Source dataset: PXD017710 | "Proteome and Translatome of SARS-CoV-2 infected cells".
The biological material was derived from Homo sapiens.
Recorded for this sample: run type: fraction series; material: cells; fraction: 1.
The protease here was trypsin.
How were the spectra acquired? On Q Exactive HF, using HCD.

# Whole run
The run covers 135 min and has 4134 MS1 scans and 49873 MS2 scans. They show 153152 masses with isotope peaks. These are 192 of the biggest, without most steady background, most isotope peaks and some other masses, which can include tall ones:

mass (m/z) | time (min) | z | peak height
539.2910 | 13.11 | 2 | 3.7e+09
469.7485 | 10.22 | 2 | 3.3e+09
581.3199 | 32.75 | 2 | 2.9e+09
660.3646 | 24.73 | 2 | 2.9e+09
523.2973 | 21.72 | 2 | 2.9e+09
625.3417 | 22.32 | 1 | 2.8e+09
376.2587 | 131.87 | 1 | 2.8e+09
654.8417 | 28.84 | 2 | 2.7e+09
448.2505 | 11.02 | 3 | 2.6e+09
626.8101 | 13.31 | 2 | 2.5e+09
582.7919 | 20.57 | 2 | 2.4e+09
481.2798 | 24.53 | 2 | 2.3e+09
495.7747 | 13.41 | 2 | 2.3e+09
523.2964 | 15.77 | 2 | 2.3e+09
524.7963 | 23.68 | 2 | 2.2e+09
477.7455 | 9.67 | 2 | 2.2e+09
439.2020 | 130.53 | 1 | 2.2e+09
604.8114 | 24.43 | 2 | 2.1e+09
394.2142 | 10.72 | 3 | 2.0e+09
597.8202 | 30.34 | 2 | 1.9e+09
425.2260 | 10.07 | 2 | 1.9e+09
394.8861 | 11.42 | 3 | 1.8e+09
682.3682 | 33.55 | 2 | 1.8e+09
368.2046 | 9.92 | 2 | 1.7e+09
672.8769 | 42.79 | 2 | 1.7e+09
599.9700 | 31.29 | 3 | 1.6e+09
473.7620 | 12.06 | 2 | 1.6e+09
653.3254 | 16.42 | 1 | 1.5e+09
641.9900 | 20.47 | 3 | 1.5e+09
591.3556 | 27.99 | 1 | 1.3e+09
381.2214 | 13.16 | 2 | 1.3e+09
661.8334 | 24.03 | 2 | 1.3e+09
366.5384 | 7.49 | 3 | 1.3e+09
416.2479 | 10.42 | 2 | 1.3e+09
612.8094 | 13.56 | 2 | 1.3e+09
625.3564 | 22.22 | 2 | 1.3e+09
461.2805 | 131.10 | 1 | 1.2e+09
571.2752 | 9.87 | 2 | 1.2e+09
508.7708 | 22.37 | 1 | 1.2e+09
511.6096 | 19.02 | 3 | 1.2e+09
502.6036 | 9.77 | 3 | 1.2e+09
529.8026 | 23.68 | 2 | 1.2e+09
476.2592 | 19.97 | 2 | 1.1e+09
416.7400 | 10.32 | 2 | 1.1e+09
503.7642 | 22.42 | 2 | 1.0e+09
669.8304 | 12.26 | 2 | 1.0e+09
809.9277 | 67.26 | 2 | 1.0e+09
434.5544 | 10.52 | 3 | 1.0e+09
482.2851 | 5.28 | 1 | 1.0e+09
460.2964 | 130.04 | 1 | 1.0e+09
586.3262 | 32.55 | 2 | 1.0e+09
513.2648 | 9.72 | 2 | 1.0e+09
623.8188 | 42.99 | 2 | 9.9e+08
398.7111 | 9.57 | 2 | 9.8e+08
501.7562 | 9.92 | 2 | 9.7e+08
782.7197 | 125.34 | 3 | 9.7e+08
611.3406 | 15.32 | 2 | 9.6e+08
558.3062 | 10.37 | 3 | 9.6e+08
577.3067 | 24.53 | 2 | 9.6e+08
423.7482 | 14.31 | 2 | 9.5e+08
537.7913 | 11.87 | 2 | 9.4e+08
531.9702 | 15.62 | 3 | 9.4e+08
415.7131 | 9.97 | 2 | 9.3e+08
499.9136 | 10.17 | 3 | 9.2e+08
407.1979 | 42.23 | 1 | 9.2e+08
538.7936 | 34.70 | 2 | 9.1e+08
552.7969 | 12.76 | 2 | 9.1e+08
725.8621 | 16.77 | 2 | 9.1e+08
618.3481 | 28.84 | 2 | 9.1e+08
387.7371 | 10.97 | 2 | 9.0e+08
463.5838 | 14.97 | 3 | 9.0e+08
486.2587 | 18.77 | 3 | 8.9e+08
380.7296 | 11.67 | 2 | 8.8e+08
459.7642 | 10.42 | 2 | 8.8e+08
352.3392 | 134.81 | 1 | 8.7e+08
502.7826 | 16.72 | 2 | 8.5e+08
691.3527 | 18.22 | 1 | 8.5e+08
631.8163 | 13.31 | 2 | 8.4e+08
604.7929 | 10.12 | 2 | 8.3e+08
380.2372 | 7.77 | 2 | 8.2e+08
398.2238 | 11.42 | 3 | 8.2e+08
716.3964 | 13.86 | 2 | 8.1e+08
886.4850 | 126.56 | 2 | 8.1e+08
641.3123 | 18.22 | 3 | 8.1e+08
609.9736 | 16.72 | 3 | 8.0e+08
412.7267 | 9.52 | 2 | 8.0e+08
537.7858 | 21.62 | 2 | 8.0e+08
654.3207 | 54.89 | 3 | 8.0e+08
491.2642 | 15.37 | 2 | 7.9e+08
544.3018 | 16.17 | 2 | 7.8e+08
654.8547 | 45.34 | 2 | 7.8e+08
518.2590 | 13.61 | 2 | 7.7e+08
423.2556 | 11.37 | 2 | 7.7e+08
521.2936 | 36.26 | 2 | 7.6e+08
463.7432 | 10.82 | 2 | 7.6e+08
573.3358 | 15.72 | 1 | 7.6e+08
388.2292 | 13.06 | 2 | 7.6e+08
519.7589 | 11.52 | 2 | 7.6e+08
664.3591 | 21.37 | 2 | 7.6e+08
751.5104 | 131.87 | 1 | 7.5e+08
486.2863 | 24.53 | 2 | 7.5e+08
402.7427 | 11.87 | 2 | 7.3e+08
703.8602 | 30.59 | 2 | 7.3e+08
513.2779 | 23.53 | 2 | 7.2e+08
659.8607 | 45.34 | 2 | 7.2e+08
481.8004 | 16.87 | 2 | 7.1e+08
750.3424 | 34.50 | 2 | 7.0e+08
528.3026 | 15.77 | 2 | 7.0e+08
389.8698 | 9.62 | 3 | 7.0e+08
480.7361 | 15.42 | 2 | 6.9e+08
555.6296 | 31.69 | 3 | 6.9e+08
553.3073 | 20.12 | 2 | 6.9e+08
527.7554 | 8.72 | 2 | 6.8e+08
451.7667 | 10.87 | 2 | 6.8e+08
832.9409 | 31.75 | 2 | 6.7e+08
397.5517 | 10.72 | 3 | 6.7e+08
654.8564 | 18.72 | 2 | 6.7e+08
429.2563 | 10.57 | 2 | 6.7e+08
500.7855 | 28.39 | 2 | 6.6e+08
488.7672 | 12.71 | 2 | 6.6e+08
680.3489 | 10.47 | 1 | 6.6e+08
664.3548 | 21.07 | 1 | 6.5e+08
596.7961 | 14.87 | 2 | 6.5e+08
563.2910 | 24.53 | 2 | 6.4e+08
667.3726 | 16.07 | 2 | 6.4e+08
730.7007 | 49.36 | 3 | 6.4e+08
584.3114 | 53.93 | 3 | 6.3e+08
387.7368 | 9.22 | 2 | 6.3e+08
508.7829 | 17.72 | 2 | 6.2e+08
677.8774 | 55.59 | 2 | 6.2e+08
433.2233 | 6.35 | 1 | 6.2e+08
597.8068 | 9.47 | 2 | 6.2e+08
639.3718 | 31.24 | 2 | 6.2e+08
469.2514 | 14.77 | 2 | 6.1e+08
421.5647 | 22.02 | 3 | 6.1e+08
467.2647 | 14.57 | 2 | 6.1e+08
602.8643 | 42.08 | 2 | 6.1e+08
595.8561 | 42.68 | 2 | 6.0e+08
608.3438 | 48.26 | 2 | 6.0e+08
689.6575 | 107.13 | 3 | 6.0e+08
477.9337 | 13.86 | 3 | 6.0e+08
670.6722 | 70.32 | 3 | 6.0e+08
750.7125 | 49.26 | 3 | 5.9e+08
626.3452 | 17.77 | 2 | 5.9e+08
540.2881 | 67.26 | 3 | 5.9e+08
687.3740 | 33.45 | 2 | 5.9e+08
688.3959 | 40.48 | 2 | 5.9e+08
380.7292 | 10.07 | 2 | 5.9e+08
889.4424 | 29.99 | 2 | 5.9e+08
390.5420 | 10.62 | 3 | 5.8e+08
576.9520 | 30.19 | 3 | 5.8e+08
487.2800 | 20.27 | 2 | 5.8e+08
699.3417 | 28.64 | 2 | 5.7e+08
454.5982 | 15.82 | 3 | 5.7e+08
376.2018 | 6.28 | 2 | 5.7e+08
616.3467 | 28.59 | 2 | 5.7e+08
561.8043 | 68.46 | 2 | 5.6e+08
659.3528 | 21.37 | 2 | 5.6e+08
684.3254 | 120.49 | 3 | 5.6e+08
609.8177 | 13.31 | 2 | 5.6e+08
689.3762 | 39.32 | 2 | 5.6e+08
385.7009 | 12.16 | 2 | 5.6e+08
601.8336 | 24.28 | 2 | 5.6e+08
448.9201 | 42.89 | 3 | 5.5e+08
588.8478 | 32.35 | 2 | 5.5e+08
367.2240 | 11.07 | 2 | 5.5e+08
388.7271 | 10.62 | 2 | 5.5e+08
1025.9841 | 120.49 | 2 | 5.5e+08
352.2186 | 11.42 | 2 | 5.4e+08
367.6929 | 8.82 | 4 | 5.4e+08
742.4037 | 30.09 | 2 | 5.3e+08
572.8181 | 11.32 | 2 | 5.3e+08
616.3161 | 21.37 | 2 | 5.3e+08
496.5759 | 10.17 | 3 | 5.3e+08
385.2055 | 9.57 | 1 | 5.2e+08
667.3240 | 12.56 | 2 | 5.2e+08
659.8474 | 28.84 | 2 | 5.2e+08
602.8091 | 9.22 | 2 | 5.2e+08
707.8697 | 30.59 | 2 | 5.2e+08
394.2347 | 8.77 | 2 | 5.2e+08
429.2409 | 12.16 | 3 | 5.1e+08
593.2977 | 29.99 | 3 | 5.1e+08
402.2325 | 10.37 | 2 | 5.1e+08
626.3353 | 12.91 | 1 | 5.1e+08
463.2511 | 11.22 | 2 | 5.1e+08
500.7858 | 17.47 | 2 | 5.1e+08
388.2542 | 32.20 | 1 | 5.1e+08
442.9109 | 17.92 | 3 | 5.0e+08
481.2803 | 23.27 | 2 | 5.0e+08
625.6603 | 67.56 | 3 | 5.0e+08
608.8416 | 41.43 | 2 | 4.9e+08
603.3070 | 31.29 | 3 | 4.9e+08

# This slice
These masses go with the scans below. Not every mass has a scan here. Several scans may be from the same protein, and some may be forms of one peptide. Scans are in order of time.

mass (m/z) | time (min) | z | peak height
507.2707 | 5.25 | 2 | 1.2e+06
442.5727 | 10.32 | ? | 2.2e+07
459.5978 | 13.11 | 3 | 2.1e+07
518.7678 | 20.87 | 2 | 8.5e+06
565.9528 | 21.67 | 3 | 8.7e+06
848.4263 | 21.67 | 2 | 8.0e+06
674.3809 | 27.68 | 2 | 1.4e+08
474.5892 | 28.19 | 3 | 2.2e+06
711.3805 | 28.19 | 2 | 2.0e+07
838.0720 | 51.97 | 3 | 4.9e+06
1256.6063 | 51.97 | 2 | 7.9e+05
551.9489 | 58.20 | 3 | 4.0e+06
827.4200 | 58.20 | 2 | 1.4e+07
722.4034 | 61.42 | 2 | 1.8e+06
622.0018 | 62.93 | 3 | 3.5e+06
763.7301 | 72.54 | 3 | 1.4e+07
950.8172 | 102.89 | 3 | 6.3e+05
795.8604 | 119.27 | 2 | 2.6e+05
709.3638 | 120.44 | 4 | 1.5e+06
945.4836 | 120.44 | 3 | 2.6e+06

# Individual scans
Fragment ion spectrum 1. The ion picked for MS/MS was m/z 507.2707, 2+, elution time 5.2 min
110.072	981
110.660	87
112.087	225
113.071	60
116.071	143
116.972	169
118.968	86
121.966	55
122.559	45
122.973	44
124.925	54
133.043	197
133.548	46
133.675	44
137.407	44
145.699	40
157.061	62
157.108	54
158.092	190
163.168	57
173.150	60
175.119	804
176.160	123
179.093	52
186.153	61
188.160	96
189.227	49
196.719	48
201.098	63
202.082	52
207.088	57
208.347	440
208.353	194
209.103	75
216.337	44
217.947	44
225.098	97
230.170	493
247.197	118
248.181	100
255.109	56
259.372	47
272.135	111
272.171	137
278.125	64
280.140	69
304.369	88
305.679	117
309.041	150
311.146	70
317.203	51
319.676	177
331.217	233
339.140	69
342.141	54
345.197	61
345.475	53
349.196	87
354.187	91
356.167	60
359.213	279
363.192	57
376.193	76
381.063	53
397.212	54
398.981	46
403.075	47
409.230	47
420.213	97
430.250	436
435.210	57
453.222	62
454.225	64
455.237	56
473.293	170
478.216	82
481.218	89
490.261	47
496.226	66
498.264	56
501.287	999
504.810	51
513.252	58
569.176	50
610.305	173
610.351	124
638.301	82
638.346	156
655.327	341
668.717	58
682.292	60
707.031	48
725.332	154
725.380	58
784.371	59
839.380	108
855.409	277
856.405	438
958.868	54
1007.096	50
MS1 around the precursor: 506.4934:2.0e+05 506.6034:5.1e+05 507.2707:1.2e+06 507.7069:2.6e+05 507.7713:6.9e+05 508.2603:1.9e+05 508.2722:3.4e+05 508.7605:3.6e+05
ID: [TMT6plex]-EAAHSNR, 0.98
Source protein: Delta-1-pyrroline-5-carboxylate synthase (ALDH18A1, P54886)
Fragment annotation:
y1: 175.119
y3: 376.193
y4: 513.252
y6: 655.327
b1: 359.213
b2: 430.250
b3: 501.287
b4: 638.346
b4++: 319.676
b5: 725.380
b5++: 363.192
b6++: 420.213
y1-H2O: 157.108
y1-NH3: 158.092
y2-NH3: 272.135
y4-NH3: 496.226
y6-NH3: 638.301
b5-H2O++: 354.187
a1: 331.217
a3: 473.293
a4: 610.351
prec-H2O++: 498.264
int. SN: 202.082
int. HS-H2O: 207.088
int. AH: 209.103
int. HS: 225.098
int. AAH: 280.140
int. HSN: 339.140
H immonium: 110.072
R-NH3 immonium: 112.087
whole tag: 230.170

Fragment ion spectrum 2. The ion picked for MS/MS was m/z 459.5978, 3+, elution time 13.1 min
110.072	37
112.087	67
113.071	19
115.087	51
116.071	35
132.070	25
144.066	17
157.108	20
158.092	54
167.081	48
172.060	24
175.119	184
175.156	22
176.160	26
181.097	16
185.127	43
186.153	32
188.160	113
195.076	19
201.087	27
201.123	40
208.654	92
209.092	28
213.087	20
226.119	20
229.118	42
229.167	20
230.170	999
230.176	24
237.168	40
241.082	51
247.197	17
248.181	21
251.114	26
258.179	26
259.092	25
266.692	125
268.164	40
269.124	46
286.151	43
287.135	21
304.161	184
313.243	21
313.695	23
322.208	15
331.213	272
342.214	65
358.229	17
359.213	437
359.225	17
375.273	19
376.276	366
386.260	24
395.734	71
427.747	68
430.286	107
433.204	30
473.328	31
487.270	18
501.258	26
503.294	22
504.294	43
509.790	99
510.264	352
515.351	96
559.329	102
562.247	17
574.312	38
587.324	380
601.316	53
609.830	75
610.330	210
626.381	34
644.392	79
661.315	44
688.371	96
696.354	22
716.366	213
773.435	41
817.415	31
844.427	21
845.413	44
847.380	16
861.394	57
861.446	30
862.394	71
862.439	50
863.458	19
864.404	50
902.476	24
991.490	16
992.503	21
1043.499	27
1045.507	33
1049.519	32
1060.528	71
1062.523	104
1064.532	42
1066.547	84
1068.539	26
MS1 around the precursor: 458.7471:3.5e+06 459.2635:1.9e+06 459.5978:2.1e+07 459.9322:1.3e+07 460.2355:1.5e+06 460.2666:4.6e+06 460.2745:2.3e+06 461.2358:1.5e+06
ID: [TMT6plex]-EVEEERK[TMT6plex], 0.95
Source protein: DNA repair protein RAD50 (RAD50, Q92878) (or a close relative)
Fragment annotation:
y1: 376.276
y2++: 266.692
y3++: 331.213
y4++: 395.734
y6++: 509.790
b1: 359.213
b3: 587.324
b4: 716.366
b5: 845.413
b6++: 501.258
y2-NH3: 515.351
y2-NH3++: 258.179
y3-NH3: 644.392
y3-H2O++: 322.208
y4-NH3: 773.435
y5-NH3: 902.476
a2: 430.286
a3: 559.329
a4: 688.371
a5: 817.415
R-NH3 immonium: 112.087
whole tag: 230.170

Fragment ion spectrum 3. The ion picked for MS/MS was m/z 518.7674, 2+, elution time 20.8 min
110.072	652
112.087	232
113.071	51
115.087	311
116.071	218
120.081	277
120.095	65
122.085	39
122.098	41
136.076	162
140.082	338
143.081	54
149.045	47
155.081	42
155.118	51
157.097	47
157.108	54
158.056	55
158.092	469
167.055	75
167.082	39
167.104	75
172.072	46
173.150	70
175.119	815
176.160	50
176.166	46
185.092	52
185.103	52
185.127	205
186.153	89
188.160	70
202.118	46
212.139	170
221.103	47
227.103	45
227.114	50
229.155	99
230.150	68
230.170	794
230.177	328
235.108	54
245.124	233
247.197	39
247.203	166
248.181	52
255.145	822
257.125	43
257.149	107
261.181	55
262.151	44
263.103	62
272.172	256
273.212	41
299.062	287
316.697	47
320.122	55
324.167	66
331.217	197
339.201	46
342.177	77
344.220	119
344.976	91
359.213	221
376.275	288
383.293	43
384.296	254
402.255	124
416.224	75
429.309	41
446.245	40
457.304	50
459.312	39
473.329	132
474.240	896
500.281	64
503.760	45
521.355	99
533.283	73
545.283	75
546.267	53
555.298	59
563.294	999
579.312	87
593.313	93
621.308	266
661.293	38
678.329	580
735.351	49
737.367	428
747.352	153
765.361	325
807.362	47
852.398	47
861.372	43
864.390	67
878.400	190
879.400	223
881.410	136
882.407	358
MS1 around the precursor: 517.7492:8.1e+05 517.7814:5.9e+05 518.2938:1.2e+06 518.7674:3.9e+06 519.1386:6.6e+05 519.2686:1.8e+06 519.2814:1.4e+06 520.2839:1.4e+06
ID: [TMT6plex]-EDFGSPR, 0.99
Source protein: Integrin beta-5 (ITGB5, P18084)
Fragment annotation:
y1: 175.119
y2: 272.172
y4: 416.224
y5: 563.294
b1: 359.213
b2: 474.240
b3: 621.308
b4: 678.329
b5: 765.361
y1-H2O: 157.108
y1-NH3: 158.092
y2-NH3: 255.145
y3-NH3: 342.177
y5-H2O: 545.283
y5-NH3: 546.267
y6-NH3: 661.293
b5-H2O: 747.352
a1: 331.217
a2: 446.245
a3: 593.313
a5: 737.367
int. SP-CO: 157.097
int. SP-H2O: 167.082
int. SP: 185.092
int. DF-CO: 235.108
int. DF: 263.103
int. DFG: 320.122
R-NH3 immonium: 112.087
F immonium: 120.081
whole tag: 230.170

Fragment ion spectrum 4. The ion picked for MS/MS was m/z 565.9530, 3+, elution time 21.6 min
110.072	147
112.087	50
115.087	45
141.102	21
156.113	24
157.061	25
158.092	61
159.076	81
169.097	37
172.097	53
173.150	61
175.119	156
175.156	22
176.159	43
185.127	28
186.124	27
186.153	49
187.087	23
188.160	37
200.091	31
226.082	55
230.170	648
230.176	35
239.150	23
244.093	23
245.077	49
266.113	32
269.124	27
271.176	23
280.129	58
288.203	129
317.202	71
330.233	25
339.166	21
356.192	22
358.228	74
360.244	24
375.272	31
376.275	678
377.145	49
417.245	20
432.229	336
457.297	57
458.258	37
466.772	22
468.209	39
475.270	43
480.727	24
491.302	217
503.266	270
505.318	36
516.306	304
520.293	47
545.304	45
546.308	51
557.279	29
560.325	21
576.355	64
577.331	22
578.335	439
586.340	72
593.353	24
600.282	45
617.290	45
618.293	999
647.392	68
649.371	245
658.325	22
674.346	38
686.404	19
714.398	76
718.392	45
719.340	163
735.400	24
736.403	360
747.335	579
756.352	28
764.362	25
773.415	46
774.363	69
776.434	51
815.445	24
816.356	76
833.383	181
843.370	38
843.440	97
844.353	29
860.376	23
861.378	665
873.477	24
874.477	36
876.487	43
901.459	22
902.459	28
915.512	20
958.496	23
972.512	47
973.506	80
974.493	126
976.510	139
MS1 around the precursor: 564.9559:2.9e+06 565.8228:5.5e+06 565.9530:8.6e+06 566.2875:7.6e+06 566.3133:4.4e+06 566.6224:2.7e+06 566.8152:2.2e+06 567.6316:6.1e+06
ID: [TMT6plex]-SDADENVSASDK[TMT6plex], 0.99
Source protein: DNA repair protein RAD50 (RAD50, Q92878)
Fragment annotation:
y1: 376.275
y2: 491.302
y3: 578.335
y4: 649.371
y5: 736.403
b1: 317.202
b2: 432.229
b3: 503.266
b4: 618.293
b5: 747.335
b6: 861.378
y3-H2O: 560.325
y5-H2O: 718.392
b4-H2O: 600.282
b6-H2O: 843.370
b6-NH3: 844.353
a5: 719.340
a6: 833.383
int. SA: 159.076
int. EN-H2O: 226.082
int. EN: 244.093
int. DE: 245.077
whole tag: 230.170

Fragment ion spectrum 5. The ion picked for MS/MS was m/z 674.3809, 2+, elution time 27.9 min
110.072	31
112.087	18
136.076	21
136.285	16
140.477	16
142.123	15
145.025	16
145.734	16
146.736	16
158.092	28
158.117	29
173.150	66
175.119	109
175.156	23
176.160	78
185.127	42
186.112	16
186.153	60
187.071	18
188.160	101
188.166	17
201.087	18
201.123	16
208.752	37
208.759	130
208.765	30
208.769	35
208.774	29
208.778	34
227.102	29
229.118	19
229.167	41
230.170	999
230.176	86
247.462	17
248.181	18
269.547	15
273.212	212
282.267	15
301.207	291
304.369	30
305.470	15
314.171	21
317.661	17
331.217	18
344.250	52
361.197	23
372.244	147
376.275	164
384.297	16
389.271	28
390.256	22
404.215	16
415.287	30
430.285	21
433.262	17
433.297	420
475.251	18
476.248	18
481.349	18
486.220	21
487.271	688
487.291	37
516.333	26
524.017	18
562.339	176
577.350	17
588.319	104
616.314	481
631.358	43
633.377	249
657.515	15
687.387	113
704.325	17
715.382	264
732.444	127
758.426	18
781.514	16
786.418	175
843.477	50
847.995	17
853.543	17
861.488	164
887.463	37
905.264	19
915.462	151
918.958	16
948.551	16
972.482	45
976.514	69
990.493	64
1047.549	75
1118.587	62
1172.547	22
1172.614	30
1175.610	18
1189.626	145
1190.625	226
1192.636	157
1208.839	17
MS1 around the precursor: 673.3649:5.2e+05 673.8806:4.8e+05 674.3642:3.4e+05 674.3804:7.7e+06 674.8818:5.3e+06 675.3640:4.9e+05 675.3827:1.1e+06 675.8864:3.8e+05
ID: [TMT6plex]-AADEVAEGK[TMT6plex], 0.99
Source protein: Fumarate hydratase, mitochondrial (FH, P07954)
Fragment annotation:
y1: 376.275
y2: 433.297
y3: 562.339
y4: 633.377
y5: 732.444
y6: 861.488
y7: 976.514
y8: 1047.549
b1: 301.207
b2: 372.244
b3: 487.271
b4: 616.314
b5: 715.382
b6: 786.418
b7: 915.462
b8: 972.482
y2-H2O: 415.287
y6-H2O: 843.477
a1: 273.212
a2: 344.250
a4: 588.319
a5: 687.387
a6: 758.426
a7: 887.463
int. AD: 187.071
int. AE: 201.087
int. EV-CO: 201.123
int. EV: 229.118
whole tag: 230.170

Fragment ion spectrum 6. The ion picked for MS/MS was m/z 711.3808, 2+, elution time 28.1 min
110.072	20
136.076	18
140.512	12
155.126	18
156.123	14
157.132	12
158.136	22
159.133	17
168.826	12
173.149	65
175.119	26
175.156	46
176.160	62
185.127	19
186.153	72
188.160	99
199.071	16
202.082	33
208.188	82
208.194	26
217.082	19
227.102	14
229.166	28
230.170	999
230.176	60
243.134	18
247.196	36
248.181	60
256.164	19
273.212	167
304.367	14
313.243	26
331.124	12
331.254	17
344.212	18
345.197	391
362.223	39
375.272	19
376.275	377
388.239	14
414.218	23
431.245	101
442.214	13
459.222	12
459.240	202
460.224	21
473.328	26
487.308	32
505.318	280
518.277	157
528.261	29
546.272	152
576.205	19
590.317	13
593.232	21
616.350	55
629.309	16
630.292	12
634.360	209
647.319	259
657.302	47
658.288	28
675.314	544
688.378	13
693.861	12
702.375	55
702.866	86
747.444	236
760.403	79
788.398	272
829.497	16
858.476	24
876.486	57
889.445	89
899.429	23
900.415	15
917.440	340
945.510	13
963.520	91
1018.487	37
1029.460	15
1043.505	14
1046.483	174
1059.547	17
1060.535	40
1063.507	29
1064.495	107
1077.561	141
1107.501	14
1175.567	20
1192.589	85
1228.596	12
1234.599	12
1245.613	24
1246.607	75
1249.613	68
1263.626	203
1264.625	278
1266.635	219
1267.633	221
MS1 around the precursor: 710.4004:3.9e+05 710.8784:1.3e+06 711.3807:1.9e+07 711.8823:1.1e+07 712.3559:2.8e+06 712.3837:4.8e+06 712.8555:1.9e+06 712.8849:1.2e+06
ID: [TMT6plex]-DNSELEEK[TMT6plex], 0.99
Source protein: DNA repair protein RAD50 (RAD50, Q92878)
Fragment annotation:
y1: 376.275
y2: 505.318
y3: 634.360
y4: 747.444
y5: 876.486
y6: 963.520
y7: 1077.561
b1: 345.197
b2: 459.240
b3: 546.272
b4: 675.314
b5: 788.398
b6: 917.440
b7: 1046.483
y2-H2O: 487.308
y3-H2O: 616.350
y5-H2O: 858.476
y6-H2O: 945.510
y7-H2O: 1059.547
y7-NH3: 1060.535
b2-NH3: 442.214
b3-H2O: 528.261
b4-H2O: 657.302
b4-NH3: 658.288
b6-H2O: 899.429
b6-NH3: 900.415
b7-NH3: 1029.460
a2: 431.245
a3: 518.277
a4: 647.319
a5: 760.403
a6: 889.445
a7: 1018.487
prec-H2O++: 702.375
prec-NH3++: 702.866
int. SE-H2O: 199.071
int. NS: 202.082
int. SE: 217.082
int. EL: 243.134
int. NSE: 331.124
whole tag: 230.170

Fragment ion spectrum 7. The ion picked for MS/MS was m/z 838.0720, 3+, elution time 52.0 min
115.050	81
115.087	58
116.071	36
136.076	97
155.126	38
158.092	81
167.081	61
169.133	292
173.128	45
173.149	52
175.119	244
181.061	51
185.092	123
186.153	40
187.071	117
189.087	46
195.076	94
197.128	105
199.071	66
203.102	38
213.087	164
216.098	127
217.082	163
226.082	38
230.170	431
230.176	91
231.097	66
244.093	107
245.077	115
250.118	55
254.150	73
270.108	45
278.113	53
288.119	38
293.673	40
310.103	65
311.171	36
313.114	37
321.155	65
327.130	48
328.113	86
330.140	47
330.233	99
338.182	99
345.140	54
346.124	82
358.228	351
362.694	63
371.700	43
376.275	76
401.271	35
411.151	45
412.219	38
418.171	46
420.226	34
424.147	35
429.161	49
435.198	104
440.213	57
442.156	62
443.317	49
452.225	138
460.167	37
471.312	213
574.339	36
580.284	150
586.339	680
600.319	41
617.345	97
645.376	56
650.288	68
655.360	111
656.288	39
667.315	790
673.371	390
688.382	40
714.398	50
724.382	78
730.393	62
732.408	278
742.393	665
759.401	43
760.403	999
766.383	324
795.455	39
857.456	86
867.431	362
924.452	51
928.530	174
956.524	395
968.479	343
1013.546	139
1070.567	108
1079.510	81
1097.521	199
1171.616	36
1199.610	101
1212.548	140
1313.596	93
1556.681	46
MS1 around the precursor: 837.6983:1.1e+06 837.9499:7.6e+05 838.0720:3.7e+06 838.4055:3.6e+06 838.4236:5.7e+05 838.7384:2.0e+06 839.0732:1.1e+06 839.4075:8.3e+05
ID: [TMT6plex]-QIDSSPVGGETDETTVSQNYR, 0.99
Source protein: Protein transport protein Sec16A (SEC16A, O15027)
Fragment annotation:
y1: 175.119
y2: 338.182
y3: 452.225
y4: 580.284
y5: 667.315
y6: 766.383
y7: 867.431
y8: 968.479
y9: 1097.521
y10: 1212.548
y11: 1313.596
y14: 1556.681
b1: 358.228
b2: 471.312
b3: 586.339
b4: 673.371
b5: 760.403
b6: 857.456
b7: 956.524
b8: 1013.546
b9: 1070.567
b10: 1199.610
y1-NH3: 158.092
y2-NH3: 321.155
y3-NH3: 435.198
y5-NH3: 650.288
y9-H2O: 1079.510
b4-H2O: 655.360
b5-H2O: 742.393
a1: 330.233
a2: 443.317
a4: 645.376
a5: 732.408
a7: 928.530
a10: 1171.616
int. GG: 115.050
int. SP-H2O: 167.081
int. PV-CO: 169.133
int. SP: 185.092
int. GE: 187.071
int. TD-CO: 189.087
int. PV: 197.128
int. TD-H2O: 199.071
int. TT: 203.102
int. ET-H2O: 213.087
int. SQ: 216.098
int. TD: 217.082
int. GGE-H2O: 226.082
int. ET: 231.097
int. GGE: 244.093
int. DE: 245.077
int. NY-CO: 250.118
int. PVG: 254.150
int. GET-H2O: 270.108
int. NY: 278.113
int. GET: 288.119
int. PVGG: 311.171
int. ETD-H2O: 328.113
int. SQN: 330.140
int. GGET: 345.140
int. ETD: 346.124
int. PVGGE: 440.213
Y immonium: 136.076
whole tag: 230.170

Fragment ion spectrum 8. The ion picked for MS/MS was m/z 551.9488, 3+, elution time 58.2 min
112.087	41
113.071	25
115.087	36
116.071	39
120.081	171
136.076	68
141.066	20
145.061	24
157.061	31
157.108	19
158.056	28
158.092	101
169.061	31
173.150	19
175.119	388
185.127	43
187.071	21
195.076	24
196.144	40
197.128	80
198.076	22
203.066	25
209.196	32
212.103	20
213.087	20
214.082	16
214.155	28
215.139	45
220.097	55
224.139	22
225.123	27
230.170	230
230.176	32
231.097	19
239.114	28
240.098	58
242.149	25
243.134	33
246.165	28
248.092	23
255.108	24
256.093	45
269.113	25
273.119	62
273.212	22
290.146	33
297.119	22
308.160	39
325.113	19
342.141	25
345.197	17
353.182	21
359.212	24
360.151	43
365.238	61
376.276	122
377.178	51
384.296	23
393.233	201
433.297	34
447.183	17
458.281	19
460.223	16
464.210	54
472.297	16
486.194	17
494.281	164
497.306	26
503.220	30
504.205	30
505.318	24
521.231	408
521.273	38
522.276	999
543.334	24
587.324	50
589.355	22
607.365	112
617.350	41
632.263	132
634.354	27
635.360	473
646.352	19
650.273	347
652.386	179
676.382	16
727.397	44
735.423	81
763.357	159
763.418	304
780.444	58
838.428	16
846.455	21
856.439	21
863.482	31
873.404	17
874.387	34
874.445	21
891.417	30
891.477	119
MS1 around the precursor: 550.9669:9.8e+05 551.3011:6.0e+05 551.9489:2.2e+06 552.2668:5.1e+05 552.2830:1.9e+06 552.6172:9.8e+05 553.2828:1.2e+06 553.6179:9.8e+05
ID: [TMT6plex]-YELQQLEGSSDR, 0.99
Source protein: DNA repair protein RAD50 (RAD50, Q92878)
Fragment annotation:
y1: 175.119
y2: 290.146
y3: 377.178
y4: 464.210
y5: 521.231
y6: 650.273
y7: 763.357
y8: 891.417
b1: 393.233
b2: 522.276
b3: 635.360
b4: 763.418
b5: 891.477
y1-H2O: 157.108
y1-NH3: 158.092
y2-NH3: 273.119
y3-NH3: 360.151
y4-NH3: 447.183
y5-H2O: 503.220
y5-NH3: 504.205
y6-H2O: 632.263
y8-H2O: 873.404
y8-NH3: 874.387
b3-H2O: 617.350
b5-NH3: 874.445
a1: 365.238
a2: 494.281
a3: 607.365
a4: 735.423
a5: 863.482
int. GS: 145.061
int. EG-H2O: 169.061
int. EG: 187.071
int. SD: 203.066
int. LQ-CO: 214.155
int. EL-CO: 215.139
int. EL-H2O: 225.123
int. LQ: 242.149
int. EL: 243.134
R-NH3 immonium: 112.087
Y immonium: 136.076
whole tag: 230.170

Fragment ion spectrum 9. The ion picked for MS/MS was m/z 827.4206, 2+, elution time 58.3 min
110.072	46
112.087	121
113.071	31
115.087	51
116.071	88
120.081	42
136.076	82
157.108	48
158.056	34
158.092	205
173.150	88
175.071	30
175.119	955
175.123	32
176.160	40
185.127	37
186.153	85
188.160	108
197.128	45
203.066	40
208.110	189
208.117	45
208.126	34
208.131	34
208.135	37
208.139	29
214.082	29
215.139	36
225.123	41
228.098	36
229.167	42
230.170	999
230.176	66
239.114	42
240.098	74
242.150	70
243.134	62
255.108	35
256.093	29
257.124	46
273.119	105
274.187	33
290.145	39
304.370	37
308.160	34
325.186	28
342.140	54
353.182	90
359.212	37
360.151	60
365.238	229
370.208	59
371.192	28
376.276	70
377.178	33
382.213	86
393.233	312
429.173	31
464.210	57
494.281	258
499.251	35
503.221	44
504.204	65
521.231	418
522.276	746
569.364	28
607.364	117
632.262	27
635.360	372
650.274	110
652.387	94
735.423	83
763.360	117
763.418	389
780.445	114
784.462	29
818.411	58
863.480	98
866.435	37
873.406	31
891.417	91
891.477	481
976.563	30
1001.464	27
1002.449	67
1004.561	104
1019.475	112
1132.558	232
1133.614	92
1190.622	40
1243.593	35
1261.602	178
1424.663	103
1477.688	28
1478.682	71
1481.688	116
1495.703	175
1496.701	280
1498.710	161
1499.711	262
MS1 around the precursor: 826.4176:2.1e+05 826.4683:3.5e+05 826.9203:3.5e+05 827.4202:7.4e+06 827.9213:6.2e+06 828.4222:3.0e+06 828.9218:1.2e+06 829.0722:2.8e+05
The same neutral mass as scan 8, at another charge and at about the same time. Recurring here: scan 8's y1, y2, y3, y4, y5, y6, y7 and y8.
ID: [TMT6plex]-YELQQLEGSSDR, 0.99
Source protein: DNA repair protein RAD50 (RAD50, Q92878)
Fragment annotation:
y1: 175.119
y2: 290.145
y3: 377.178
y4: 464.210
y5: 521.231
y6: 650.274
y7: 763.360
y8: 891.417
y9: 1019.475
y10: 1132.558
y11: 1261.602
b1: 393.233
b2: 522.276
b3: 635.360
b4: 763.418
b5: 891.477
b6: 1004.561
b7: 1133.614
b8: 1190.622
y1-H2O: 157.108
y1-NH3: 158.092
y2-NH3: 273.119
y3-NH3: 360.151
y5-H2O: 503.221
y5-NH3: 504.204
y6-H2O: 632.262
y8-H2O: 873.406
y9-H2O: 1001.464
y9-NH3: 1002.449
y11-H2O: 1243.593
a1: 365.238
a2: 494.281
a3: 607.364
a4: 735.423
a5: 863.480
a6: 976.563
prec-H2O++: 818.411
int. SS: 175.071
int. SD: 203.066
int. EL-CO: 215.139
int. EL-H2O: 225.123
int. LQ: 242.150
int. EL: 243.134
int. QQ: 257.124
int. ELQ-H2O: 353.182
int. LQQ: 370.208
int. ELQ: 371.192
int. ELQQ: 499.251
R-NH3 immonium: 112.087
Y immonium: 136.076
whole tag: 230.170

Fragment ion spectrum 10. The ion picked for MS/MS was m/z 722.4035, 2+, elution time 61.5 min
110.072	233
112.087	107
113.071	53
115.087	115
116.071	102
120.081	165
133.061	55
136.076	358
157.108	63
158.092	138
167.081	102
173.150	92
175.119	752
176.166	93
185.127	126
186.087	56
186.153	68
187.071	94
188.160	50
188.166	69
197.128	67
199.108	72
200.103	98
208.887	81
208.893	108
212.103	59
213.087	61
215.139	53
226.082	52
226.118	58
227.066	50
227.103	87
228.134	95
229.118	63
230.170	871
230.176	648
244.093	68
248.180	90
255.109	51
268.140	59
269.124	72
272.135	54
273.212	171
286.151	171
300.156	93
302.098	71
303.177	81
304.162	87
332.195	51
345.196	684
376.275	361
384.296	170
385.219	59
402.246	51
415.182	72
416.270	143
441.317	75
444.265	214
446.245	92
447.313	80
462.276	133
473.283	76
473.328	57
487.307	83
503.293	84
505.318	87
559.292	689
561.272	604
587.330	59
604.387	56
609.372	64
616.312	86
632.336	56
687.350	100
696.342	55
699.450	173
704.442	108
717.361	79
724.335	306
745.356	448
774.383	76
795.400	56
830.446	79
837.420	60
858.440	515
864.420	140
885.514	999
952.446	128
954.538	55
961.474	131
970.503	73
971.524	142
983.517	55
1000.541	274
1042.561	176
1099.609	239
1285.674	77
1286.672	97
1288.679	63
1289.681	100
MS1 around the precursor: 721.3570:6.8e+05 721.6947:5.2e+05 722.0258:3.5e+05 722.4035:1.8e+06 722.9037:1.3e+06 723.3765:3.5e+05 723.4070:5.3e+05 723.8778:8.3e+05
ID: [TMT6plex]-DVN[Deamidated]GELIAVQR, 0.99
Source protein: DNA repair protein RAD50 (RAD50, Q92878)
Fragment annotation:
y1: 175.119
y2: 303.177
y3: 402.246
y4: 473.283
y6: 699.450
y8: 885.514
y9: 1000.541
y10: 1099.609
b1: 345.196
b2: 444.265
b3: 559.292
b4: 616.312
b5: 745.356
b6: 858.440
b7: 971.524
b8: 1042.561
y1-H2O: 157.108
y1-NH3: 158.092
y2-NH3: 286.151
y3-NH3: 385.219
y9-NH3: 983.517
a2: 416.270
a5: 717.361
a6: 830.446
int. GEL: 300.156
int. N[Deamidated]GE: 302.098
int. N[Deamidated]GEL: 415.182
R-NH3 immonium: 112.087
whole tag: 230.170

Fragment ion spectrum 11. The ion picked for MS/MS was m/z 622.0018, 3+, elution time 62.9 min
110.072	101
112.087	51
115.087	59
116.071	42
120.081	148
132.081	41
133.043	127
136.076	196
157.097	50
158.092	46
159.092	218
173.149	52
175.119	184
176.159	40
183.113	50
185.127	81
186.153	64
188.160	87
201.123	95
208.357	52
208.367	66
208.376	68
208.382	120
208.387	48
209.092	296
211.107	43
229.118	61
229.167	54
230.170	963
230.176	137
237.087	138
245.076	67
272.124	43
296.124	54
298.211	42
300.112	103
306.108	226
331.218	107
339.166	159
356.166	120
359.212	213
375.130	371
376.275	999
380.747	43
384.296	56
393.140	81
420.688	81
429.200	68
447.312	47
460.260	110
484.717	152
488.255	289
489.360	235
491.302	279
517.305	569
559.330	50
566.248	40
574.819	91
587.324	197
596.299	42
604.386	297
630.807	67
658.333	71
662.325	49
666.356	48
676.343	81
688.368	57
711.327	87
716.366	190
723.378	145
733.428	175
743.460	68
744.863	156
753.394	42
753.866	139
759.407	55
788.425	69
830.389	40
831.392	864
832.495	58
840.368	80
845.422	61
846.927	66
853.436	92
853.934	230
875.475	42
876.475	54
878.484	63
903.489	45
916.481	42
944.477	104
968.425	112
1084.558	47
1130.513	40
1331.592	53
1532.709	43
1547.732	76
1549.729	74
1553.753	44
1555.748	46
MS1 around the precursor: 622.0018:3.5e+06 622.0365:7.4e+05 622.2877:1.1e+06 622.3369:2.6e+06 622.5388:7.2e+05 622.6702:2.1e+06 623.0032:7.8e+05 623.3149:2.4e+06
ID: [TMT6plex]-EEVEDLC[Carbamidomethyl]RLDK[TMT6plex], 0.99
Source protein: Delta-1-pyrroline-5-carboxylate synthase (ALDH18A1, P54886)
Fragment annotation:
y1: 376.275
y2: 491.302
y3: 604.386
y4++: 380.747
y6++: 517.305
y7++: 574.819
y10++: 753.394
b1: 359.212
b2: 488.255
b3: 587.324
b4: 716.366
b5: 831.392
b6: 944.477
b8++: 630.807
b10++: 744.863
y4-NH3: 743.460
y5-NH3: 903.489
a1: 331.218
a2: 460.260
a3: 559.330
a4: 688.368
a6: 916.481
R-NH3 immonium: 112.087
C(cam) immonium: 133.043
whole tag: 230.170

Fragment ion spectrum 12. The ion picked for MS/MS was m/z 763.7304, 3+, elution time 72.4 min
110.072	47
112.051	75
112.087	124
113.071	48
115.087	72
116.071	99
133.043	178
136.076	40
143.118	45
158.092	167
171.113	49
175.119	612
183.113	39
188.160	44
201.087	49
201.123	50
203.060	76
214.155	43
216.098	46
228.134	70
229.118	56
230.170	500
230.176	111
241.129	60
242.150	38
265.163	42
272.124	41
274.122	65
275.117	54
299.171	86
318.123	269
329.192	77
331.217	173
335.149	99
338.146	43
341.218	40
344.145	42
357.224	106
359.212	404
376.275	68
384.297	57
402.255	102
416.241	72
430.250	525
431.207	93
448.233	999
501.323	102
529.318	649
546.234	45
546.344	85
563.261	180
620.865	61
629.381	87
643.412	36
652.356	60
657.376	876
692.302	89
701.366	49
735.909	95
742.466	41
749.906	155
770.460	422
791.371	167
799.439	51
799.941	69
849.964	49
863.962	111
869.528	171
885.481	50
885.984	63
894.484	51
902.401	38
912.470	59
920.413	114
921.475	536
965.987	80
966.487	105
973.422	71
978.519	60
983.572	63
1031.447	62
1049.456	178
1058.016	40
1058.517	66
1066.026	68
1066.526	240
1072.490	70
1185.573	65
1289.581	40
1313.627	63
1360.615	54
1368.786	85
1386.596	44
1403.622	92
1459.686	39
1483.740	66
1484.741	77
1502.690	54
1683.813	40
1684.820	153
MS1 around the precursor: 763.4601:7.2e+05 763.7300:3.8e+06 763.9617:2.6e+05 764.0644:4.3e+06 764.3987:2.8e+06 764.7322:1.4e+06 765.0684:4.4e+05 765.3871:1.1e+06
ID: [TMT6plex]-EAVQLVNTREEVEDLC[Carbamidomethyl]R, 0.99
Source protein: Delta-1-pyrroline-5-carboxylate synthase (ALDH18A1, P54886)
Fragment annotation:
y1: 175.119
y2: 335.149
y3: 448.233
y4: 563.261
y5: 692.302
y6: 791.371
y7: 920.413
y8: 1049.456
y16++: 965.987
b1: 359.212
b2: 430.250
b3: 529.318
b4: 657.376
b5: 770.460
b6: 869.528
b7: 983.572
b9++: 620.865
b11++: 749.906
b12++: 799.439
b13++: 863.962
b14++: 921.475
y1-NH3: 158.092
y2-NH3: 318.123
y3-NH3: 431.207
y4-NH3: 546.234
y5-NH3++: 338.146
y7-H2O: 902.401
y8-H2O: 1031.447
y10-NH3: 1289.581
y11-NH3: 1403.622
y12-NH3: 1502.690
b14-H2O++: 912.470
a1: 331.217
a2: 402.255
a3: 501.323
a4: 629.381
a5: 742.466
int. AV-CO: 143.118
int. AV: 171.113
int. EV-CO: 201.123
int. QL-CO: 214.155
int. NT: 216.098
int. VQ: 228.134
int. EV: 229.118
int. QL: 242.150
int. LC[Carbamidomethyl]: 274.122
int. AVQ: 299.171
int. VQL: 341.218
int. VED: 344.145
R-NH3 immonium: 112.087
C(cam) immonium: 133.043
whole tag: 230.170
b12++ iso1: 799.941
y16++ iso1: 966.487

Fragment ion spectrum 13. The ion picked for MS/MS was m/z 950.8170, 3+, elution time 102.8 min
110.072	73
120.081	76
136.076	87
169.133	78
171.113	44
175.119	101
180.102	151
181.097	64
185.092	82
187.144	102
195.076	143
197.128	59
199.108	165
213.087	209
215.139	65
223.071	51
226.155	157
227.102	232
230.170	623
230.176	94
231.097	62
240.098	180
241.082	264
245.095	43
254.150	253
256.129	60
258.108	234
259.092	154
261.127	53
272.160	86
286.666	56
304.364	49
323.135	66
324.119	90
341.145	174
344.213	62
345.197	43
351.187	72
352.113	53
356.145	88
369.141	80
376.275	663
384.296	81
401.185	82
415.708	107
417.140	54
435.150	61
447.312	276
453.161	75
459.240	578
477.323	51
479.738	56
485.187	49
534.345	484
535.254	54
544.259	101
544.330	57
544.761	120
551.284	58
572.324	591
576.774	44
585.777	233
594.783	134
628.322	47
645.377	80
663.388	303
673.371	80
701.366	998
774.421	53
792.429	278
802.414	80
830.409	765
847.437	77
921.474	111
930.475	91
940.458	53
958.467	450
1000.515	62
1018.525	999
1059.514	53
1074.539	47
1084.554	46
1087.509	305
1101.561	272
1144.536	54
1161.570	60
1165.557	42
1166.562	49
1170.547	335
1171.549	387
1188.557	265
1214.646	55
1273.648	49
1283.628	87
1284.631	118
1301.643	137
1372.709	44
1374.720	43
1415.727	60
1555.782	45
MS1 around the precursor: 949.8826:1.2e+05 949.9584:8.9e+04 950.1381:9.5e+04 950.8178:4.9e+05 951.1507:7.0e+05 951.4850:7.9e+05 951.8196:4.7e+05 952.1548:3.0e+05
ID: [TMT6plex]-NDIEEQETLLGTIM[Oxidation]PEEESAK[TMT6plex], 0.99
Source protein: DNA repair protein RAD50 (RAD50, Q92878)
Fragment annotation:
y1: 376.275
y2: 447.312
y3: 534.345
y4: 663.388
y5: 792.429
y6: 921.474
y7: 1018.525
y8: 1165.557
b1: 344.213
b2: 459.240
b3: 572.324
b4: 701.366
b5: 830.409
b6: 958.467
b7: 1087.509
b8: 1188.557
b9: 1301.643
y4-H2O: 645.377
y5-H2O: 774.421
y7-H2O: 1000.515
y8-CH4SO: 1101.561
y9-CH4SO: 1214.646
y11-CH4SO: 1372.709
b6-H2O: 940.458
b8-H2O: 1170.547
b9-H2O: 1283.628
a3: 544.330
a4: 673.371
a5: 802.414
a6: 930.475
a7: 1059.514
a9: 1273.648
int. LG: 171.113
int. TL-CO: 187.144
int. TL-H2O: 197.128
int. PE-CO: 199.108
int. ET-H2O: 213.087
int. TL: 215.139
int. PE: 227.102
int. ET: 231.097
int. EQ-H2O: 240.098
int. EE-H2O: 241.082
int. M[Oxidation]P: 245.095
int. LGT-H2O: 254.150
int. EQ: 258.108
int. EE: 259.092
int. IM[Oxidation]: 261.127
int. LGT: 272.160
int. PEE: 356.145
int. PEEE: 485.187
whole tag: 230.170
y8 iso1: 1166.562
b8-H2O iso1: 1171.549
b9-H2O iso1: 1284.631

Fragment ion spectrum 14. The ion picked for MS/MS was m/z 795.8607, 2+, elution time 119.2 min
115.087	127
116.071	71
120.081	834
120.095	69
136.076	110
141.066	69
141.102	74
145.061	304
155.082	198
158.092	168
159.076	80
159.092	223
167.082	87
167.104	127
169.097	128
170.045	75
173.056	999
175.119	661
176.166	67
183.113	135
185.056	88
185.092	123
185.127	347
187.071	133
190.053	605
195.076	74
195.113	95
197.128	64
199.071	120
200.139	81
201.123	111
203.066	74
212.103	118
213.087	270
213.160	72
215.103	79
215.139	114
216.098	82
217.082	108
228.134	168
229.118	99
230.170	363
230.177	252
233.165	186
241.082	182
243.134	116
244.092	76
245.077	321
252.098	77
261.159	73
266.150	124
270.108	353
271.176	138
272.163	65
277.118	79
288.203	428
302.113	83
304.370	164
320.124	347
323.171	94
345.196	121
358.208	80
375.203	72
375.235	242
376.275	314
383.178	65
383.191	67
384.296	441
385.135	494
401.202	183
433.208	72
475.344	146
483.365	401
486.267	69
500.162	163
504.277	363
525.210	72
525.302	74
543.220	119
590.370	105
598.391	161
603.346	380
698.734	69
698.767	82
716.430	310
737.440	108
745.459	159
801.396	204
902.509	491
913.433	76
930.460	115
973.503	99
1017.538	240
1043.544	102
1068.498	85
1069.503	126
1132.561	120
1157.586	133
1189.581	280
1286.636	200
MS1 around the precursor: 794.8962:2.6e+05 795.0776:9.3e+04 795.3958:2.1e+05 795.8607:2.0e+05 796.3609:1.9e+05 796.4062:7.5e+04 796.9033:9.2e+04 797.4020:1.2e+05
ID: [Acetyl]-M[Oxidation]DPGDDWLVESLR, 0.99
Source protein: Integrator complex assembly factor WDR73 (WDR73, Q6P4I2)
Fragment annotation:
y1: 175.119
y2: 288.203
y3: 375.235
y4: 504.277
y5: 603.346
y6: 716.430
y7: 902.509
y8: 1017.538
y9: 1132.561
y10: 1189.581
y11: 1286.636
b1: 190.053
y1-NH3: 158.092
y2-NH3: 271.176
y3-NH3: 358.208
y4-H2O: 486.267
b2-CH4SO: 241.082
int. DPG: 270.108
int. DPGD: 385.135
W immonium: 159.092

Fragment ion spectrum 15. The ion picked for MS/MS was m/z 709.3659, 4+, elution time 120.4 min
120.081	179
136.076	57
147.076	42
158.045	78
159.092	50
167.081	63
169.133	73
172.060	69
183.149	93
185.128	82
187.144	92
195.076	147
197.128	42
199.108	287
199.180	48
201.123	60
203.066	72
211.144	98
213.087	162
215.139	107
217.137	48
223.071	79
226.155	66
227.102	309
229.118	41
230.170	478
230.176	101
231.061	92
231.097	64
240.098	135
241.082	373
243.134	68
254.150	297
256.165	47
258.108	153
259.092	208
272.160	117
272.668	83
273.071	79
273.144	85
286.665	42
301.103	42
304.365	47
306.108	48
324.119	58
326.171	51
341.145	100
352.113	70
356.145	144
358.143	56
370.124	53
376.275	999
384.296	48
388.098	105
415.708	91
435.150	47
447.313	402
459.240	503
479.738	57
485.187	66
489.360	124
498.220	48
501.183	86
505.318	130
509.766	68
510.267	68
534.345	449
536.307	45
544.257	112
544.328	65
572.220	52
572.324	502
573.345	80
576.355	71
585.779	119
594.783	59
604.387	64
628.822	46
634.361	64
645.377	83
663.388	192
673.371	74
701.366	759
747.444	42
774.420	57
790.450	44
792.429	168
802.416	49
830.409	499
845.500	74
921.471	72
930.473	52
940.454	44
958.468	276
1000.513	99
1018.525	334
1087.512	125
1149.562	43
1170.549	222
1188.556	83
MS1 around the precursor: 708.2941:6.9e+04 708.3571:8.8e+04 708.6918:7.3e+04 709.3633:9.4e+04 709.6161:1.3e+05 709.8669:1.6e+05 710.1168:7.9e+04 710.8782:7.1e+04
Against scan 13, the neutral mass is about 15.99 Da lighter. Recurring here: scan 13's b8, y1, y2, y3, y4, y5, y6 and y7. Moved by the same mass: that scan's y8 to 1149.562.
ID: [TMT6plex]-NDIEEQETLLGTIMPEEESAK[TMT6plex], 0.99
Source protein: DNA repair protein RAD50 (RAD50, Q92878)
Fragment annotation:
y1: 376.275
y2: 447.313
y3: 534.345
y4: 663.388
y5: 792.429
y6: 921.471
y7: 1018.525
y7++: 509.766
y8: 1149.562
b2: 459.240
b3: 572.324
b4: 701.366
b5: 830.409
b6: 958.468
b7: 1087.512
b8: 1188.556
y4-H2O: 645.377
y5-H2O: 774.420
y7-H2O: 1000.513
y15-NH3++: 930.473
b6-H2O: 940.454
b8-H2O: 1170.549
a3: 544.328
a4: 673.371
a5: 802.416
int. TL-CO: 187.144
int. TL-H2O: 197.128
int. PE-CO: 199.108
int. DI-CO: 201.123
int. ET-H2O: 213.087
int. TL: 215.139
int. PE: 227.102
int. DI: 229.118
int. ET: 231.097
int. EQ-H2O: 240.098
int. EE-H2O: 241.082
int. IE: 243.134
int. LGT-H2O: 254.150
int. EQ: 258.108
int. EE: 259.092
int. LGT: 272.160
int. PEE: 356.145
int. MPE: 358.143
int. PEEE: 485.187
int. PEEES: 572.220
whole tag: 230.170
y7++ iso1: 510.267

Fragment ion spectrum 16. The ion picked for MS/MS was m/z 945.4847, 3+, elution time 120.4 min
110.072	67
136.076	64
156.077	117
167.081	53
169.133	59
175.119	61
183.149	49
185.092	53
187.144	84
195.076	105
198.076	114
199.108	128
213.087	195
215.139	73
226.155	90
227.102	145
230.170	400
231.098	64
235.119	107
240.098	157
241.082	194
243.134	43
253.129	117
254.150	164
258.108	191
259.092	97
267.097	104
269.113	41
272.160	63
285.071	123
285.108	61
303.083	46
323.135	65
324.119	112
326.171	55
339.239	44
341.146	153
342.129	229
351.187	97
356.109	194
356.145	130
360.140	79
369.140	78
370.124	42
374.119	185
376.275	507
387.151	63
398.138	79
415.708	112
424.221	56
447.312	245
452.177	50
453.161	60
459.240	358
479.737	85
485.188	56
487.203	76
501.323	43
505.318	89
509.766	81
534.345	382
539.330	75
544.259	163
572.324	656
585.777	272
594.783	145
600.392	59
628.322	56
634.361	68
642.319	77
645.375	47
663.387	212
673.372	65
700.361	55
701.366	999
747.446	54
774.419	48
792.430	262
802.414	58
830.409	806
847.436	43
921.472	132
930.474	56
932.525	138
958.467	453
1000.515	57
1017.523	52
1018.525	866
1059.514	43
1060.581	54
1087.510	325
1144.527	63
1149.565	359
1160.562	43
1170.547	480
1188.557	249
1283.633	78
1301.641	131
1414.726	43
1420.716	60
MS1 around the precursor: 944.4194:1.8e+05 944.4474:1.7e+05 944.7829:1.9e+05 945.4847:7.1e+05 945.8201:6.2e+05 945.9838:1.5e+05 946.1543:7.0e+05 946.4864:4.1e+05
Same neutral mass as scan 15, at another charge and at about the same time. Recurring here: that scan's y2, y3, y4, y5, y6, y7, y7++ and y8.
ID: [TMT6plex]-NDIEEQETLLGTIMPEEESAK[TMT6plex], 0.99
Source protein: DNA repair protein RAD50 (RAD50, Q92878)
Fragment annotation:
y1: 376.275
y2: 447.312
y3: 534.345
y4: 663.387
y5: 792.430
y6: 921.472
y7: 1018.525
y7++: 509.766
y8: 1149.565
y11: 1420.716
b2: 459.240
b3: 572.324
b4: 701.366
b5: 830.409
b6: 958.467
b7: 1087.510
b8: 1188.557
b9: 1301.641
b10: 1414.726
y4-H2O: 645.375
y5-H2O: 774.419
y7-H2O: 1000.515
y15-NH3++: 930.474
b8-H2O: 1170.547
b9-H2O: 1283.633
a4: 673.372
a5: 802.414
a7: 1059.514
a8: 1160.562
int. TL-CO: 187.144
int. PE-CO: 199.108
int. ET-H2O: 213.087
int. TL: 215.139
int. PE: 227.102
int. ET: 231.098
int. EQ-H2O: 240.098
int. EE-H2O: 241.082
int. IE: 243.134
int. LGT-H2O: 254.150
int. EQ: 258.108
int. EE: 259.092
int. LGT: 272.160
int. PEE: 356.145
int. EEQ-H2O: 369.140
int. EEQ: 387.151
int. PEEE: 485.188
int. DIEE: 487.203
whole tag: 230.170

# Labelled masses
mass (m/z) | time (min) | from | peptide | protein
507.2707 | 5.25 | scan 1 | [TMT6plex]-EAAHSNR | ALDH18A1
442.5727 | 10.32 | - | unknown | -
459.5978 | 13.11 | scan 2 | [TMT6plex]-EVEEERK[TMT6plex] | RAD50 (or a close relative)
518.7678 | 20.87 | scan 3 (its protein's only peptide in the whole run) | [TMT6plex]-EDFGSPR | ITGB5 (rests on one peptide)
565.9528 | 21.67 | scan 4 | [TMT6plex]-SDADENVSASDK[TMT6plex] | RAD50
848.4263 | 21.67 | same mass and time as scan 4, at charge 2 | [TMT6plex]-SDADENVSASDK[TMT6plex] | RAD50
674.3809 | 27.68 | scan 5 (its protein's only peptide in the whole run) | [TMT6plex]-AADEVAEGK[TMT6plex] | FH (rests on one peptide)
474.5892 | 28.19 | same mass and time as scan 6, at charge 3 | [TMT6plex]-DNSELEEK[TMT6plex] | RAD50
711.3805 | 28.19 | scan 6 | [TMT6plex]-DNSELEEK[TMT6plex] | RAD50
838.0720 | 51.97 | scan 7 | [TMT6plex]-QIDSSPVGGETDETTVSQNYR | SEC16A
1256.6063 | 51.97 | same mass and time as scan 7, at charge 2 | [TMT6plex]-QIDSSPVGGETDETTVSQNYR | SEC16A
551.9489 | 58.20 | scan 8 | [TMT6plex]-YELQQLEGSSDR | RAD50
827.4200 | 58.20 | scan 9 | [TMT6plex]-YELQQLEGSSDR | RAD50
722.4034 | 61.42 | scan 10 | [TMT6plex]-DVN[Deamidated]GELIAVQR | RAD50
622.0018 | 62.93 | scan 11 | [TMT6plex]-EEVEDLC[Carbamidomethyl]RLDK[TMT6plex] | ALDH18A1
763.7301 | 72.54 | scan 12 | [TMT6plex]-EAVQLVNTREEVEDLC[Carbamidomethyl]R | ALDH18A1
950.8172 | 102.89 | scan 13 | [TMT6plex]-NDIEEQETLLGTIM[Oxidation]PEEESAK[TMT6plex] | RAD50
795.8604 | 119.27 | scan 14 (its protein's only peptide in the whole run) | [Acetyl]-M[Oxidation]DPGDDWLVESLR | WDR73 (rests on one peptide)
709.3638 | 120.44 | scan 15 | [TMT6plex]-NDIEEQETLLGTIMPEEESAK[TMT6plex] | RAD50
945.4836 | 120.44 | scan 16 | [TMT6plex]-NDIEEQETLLGTIMPEEESAK[TMT6plex] | RAD50

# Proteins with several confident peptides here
- Scans 1, 11 and 12: 3 peptides of Delta-1-pyrroline-5-carboxylate synthase (ALDH18A1, P54886). These scans cover residues 508-514 and 531-550 of its 795 residues.
- Scans 2, 4, 6, 8, 9, 10, 13, 15 and 16: 6 peptides of DNA repair protein RAD50 (RAD50, Q92878). These scans cover residues 88-98, 285-292, 462-473, 766-786, 1033-1039 and 1167-1178 of its 1312 residues. 1 of the peptides could also come from a close relative.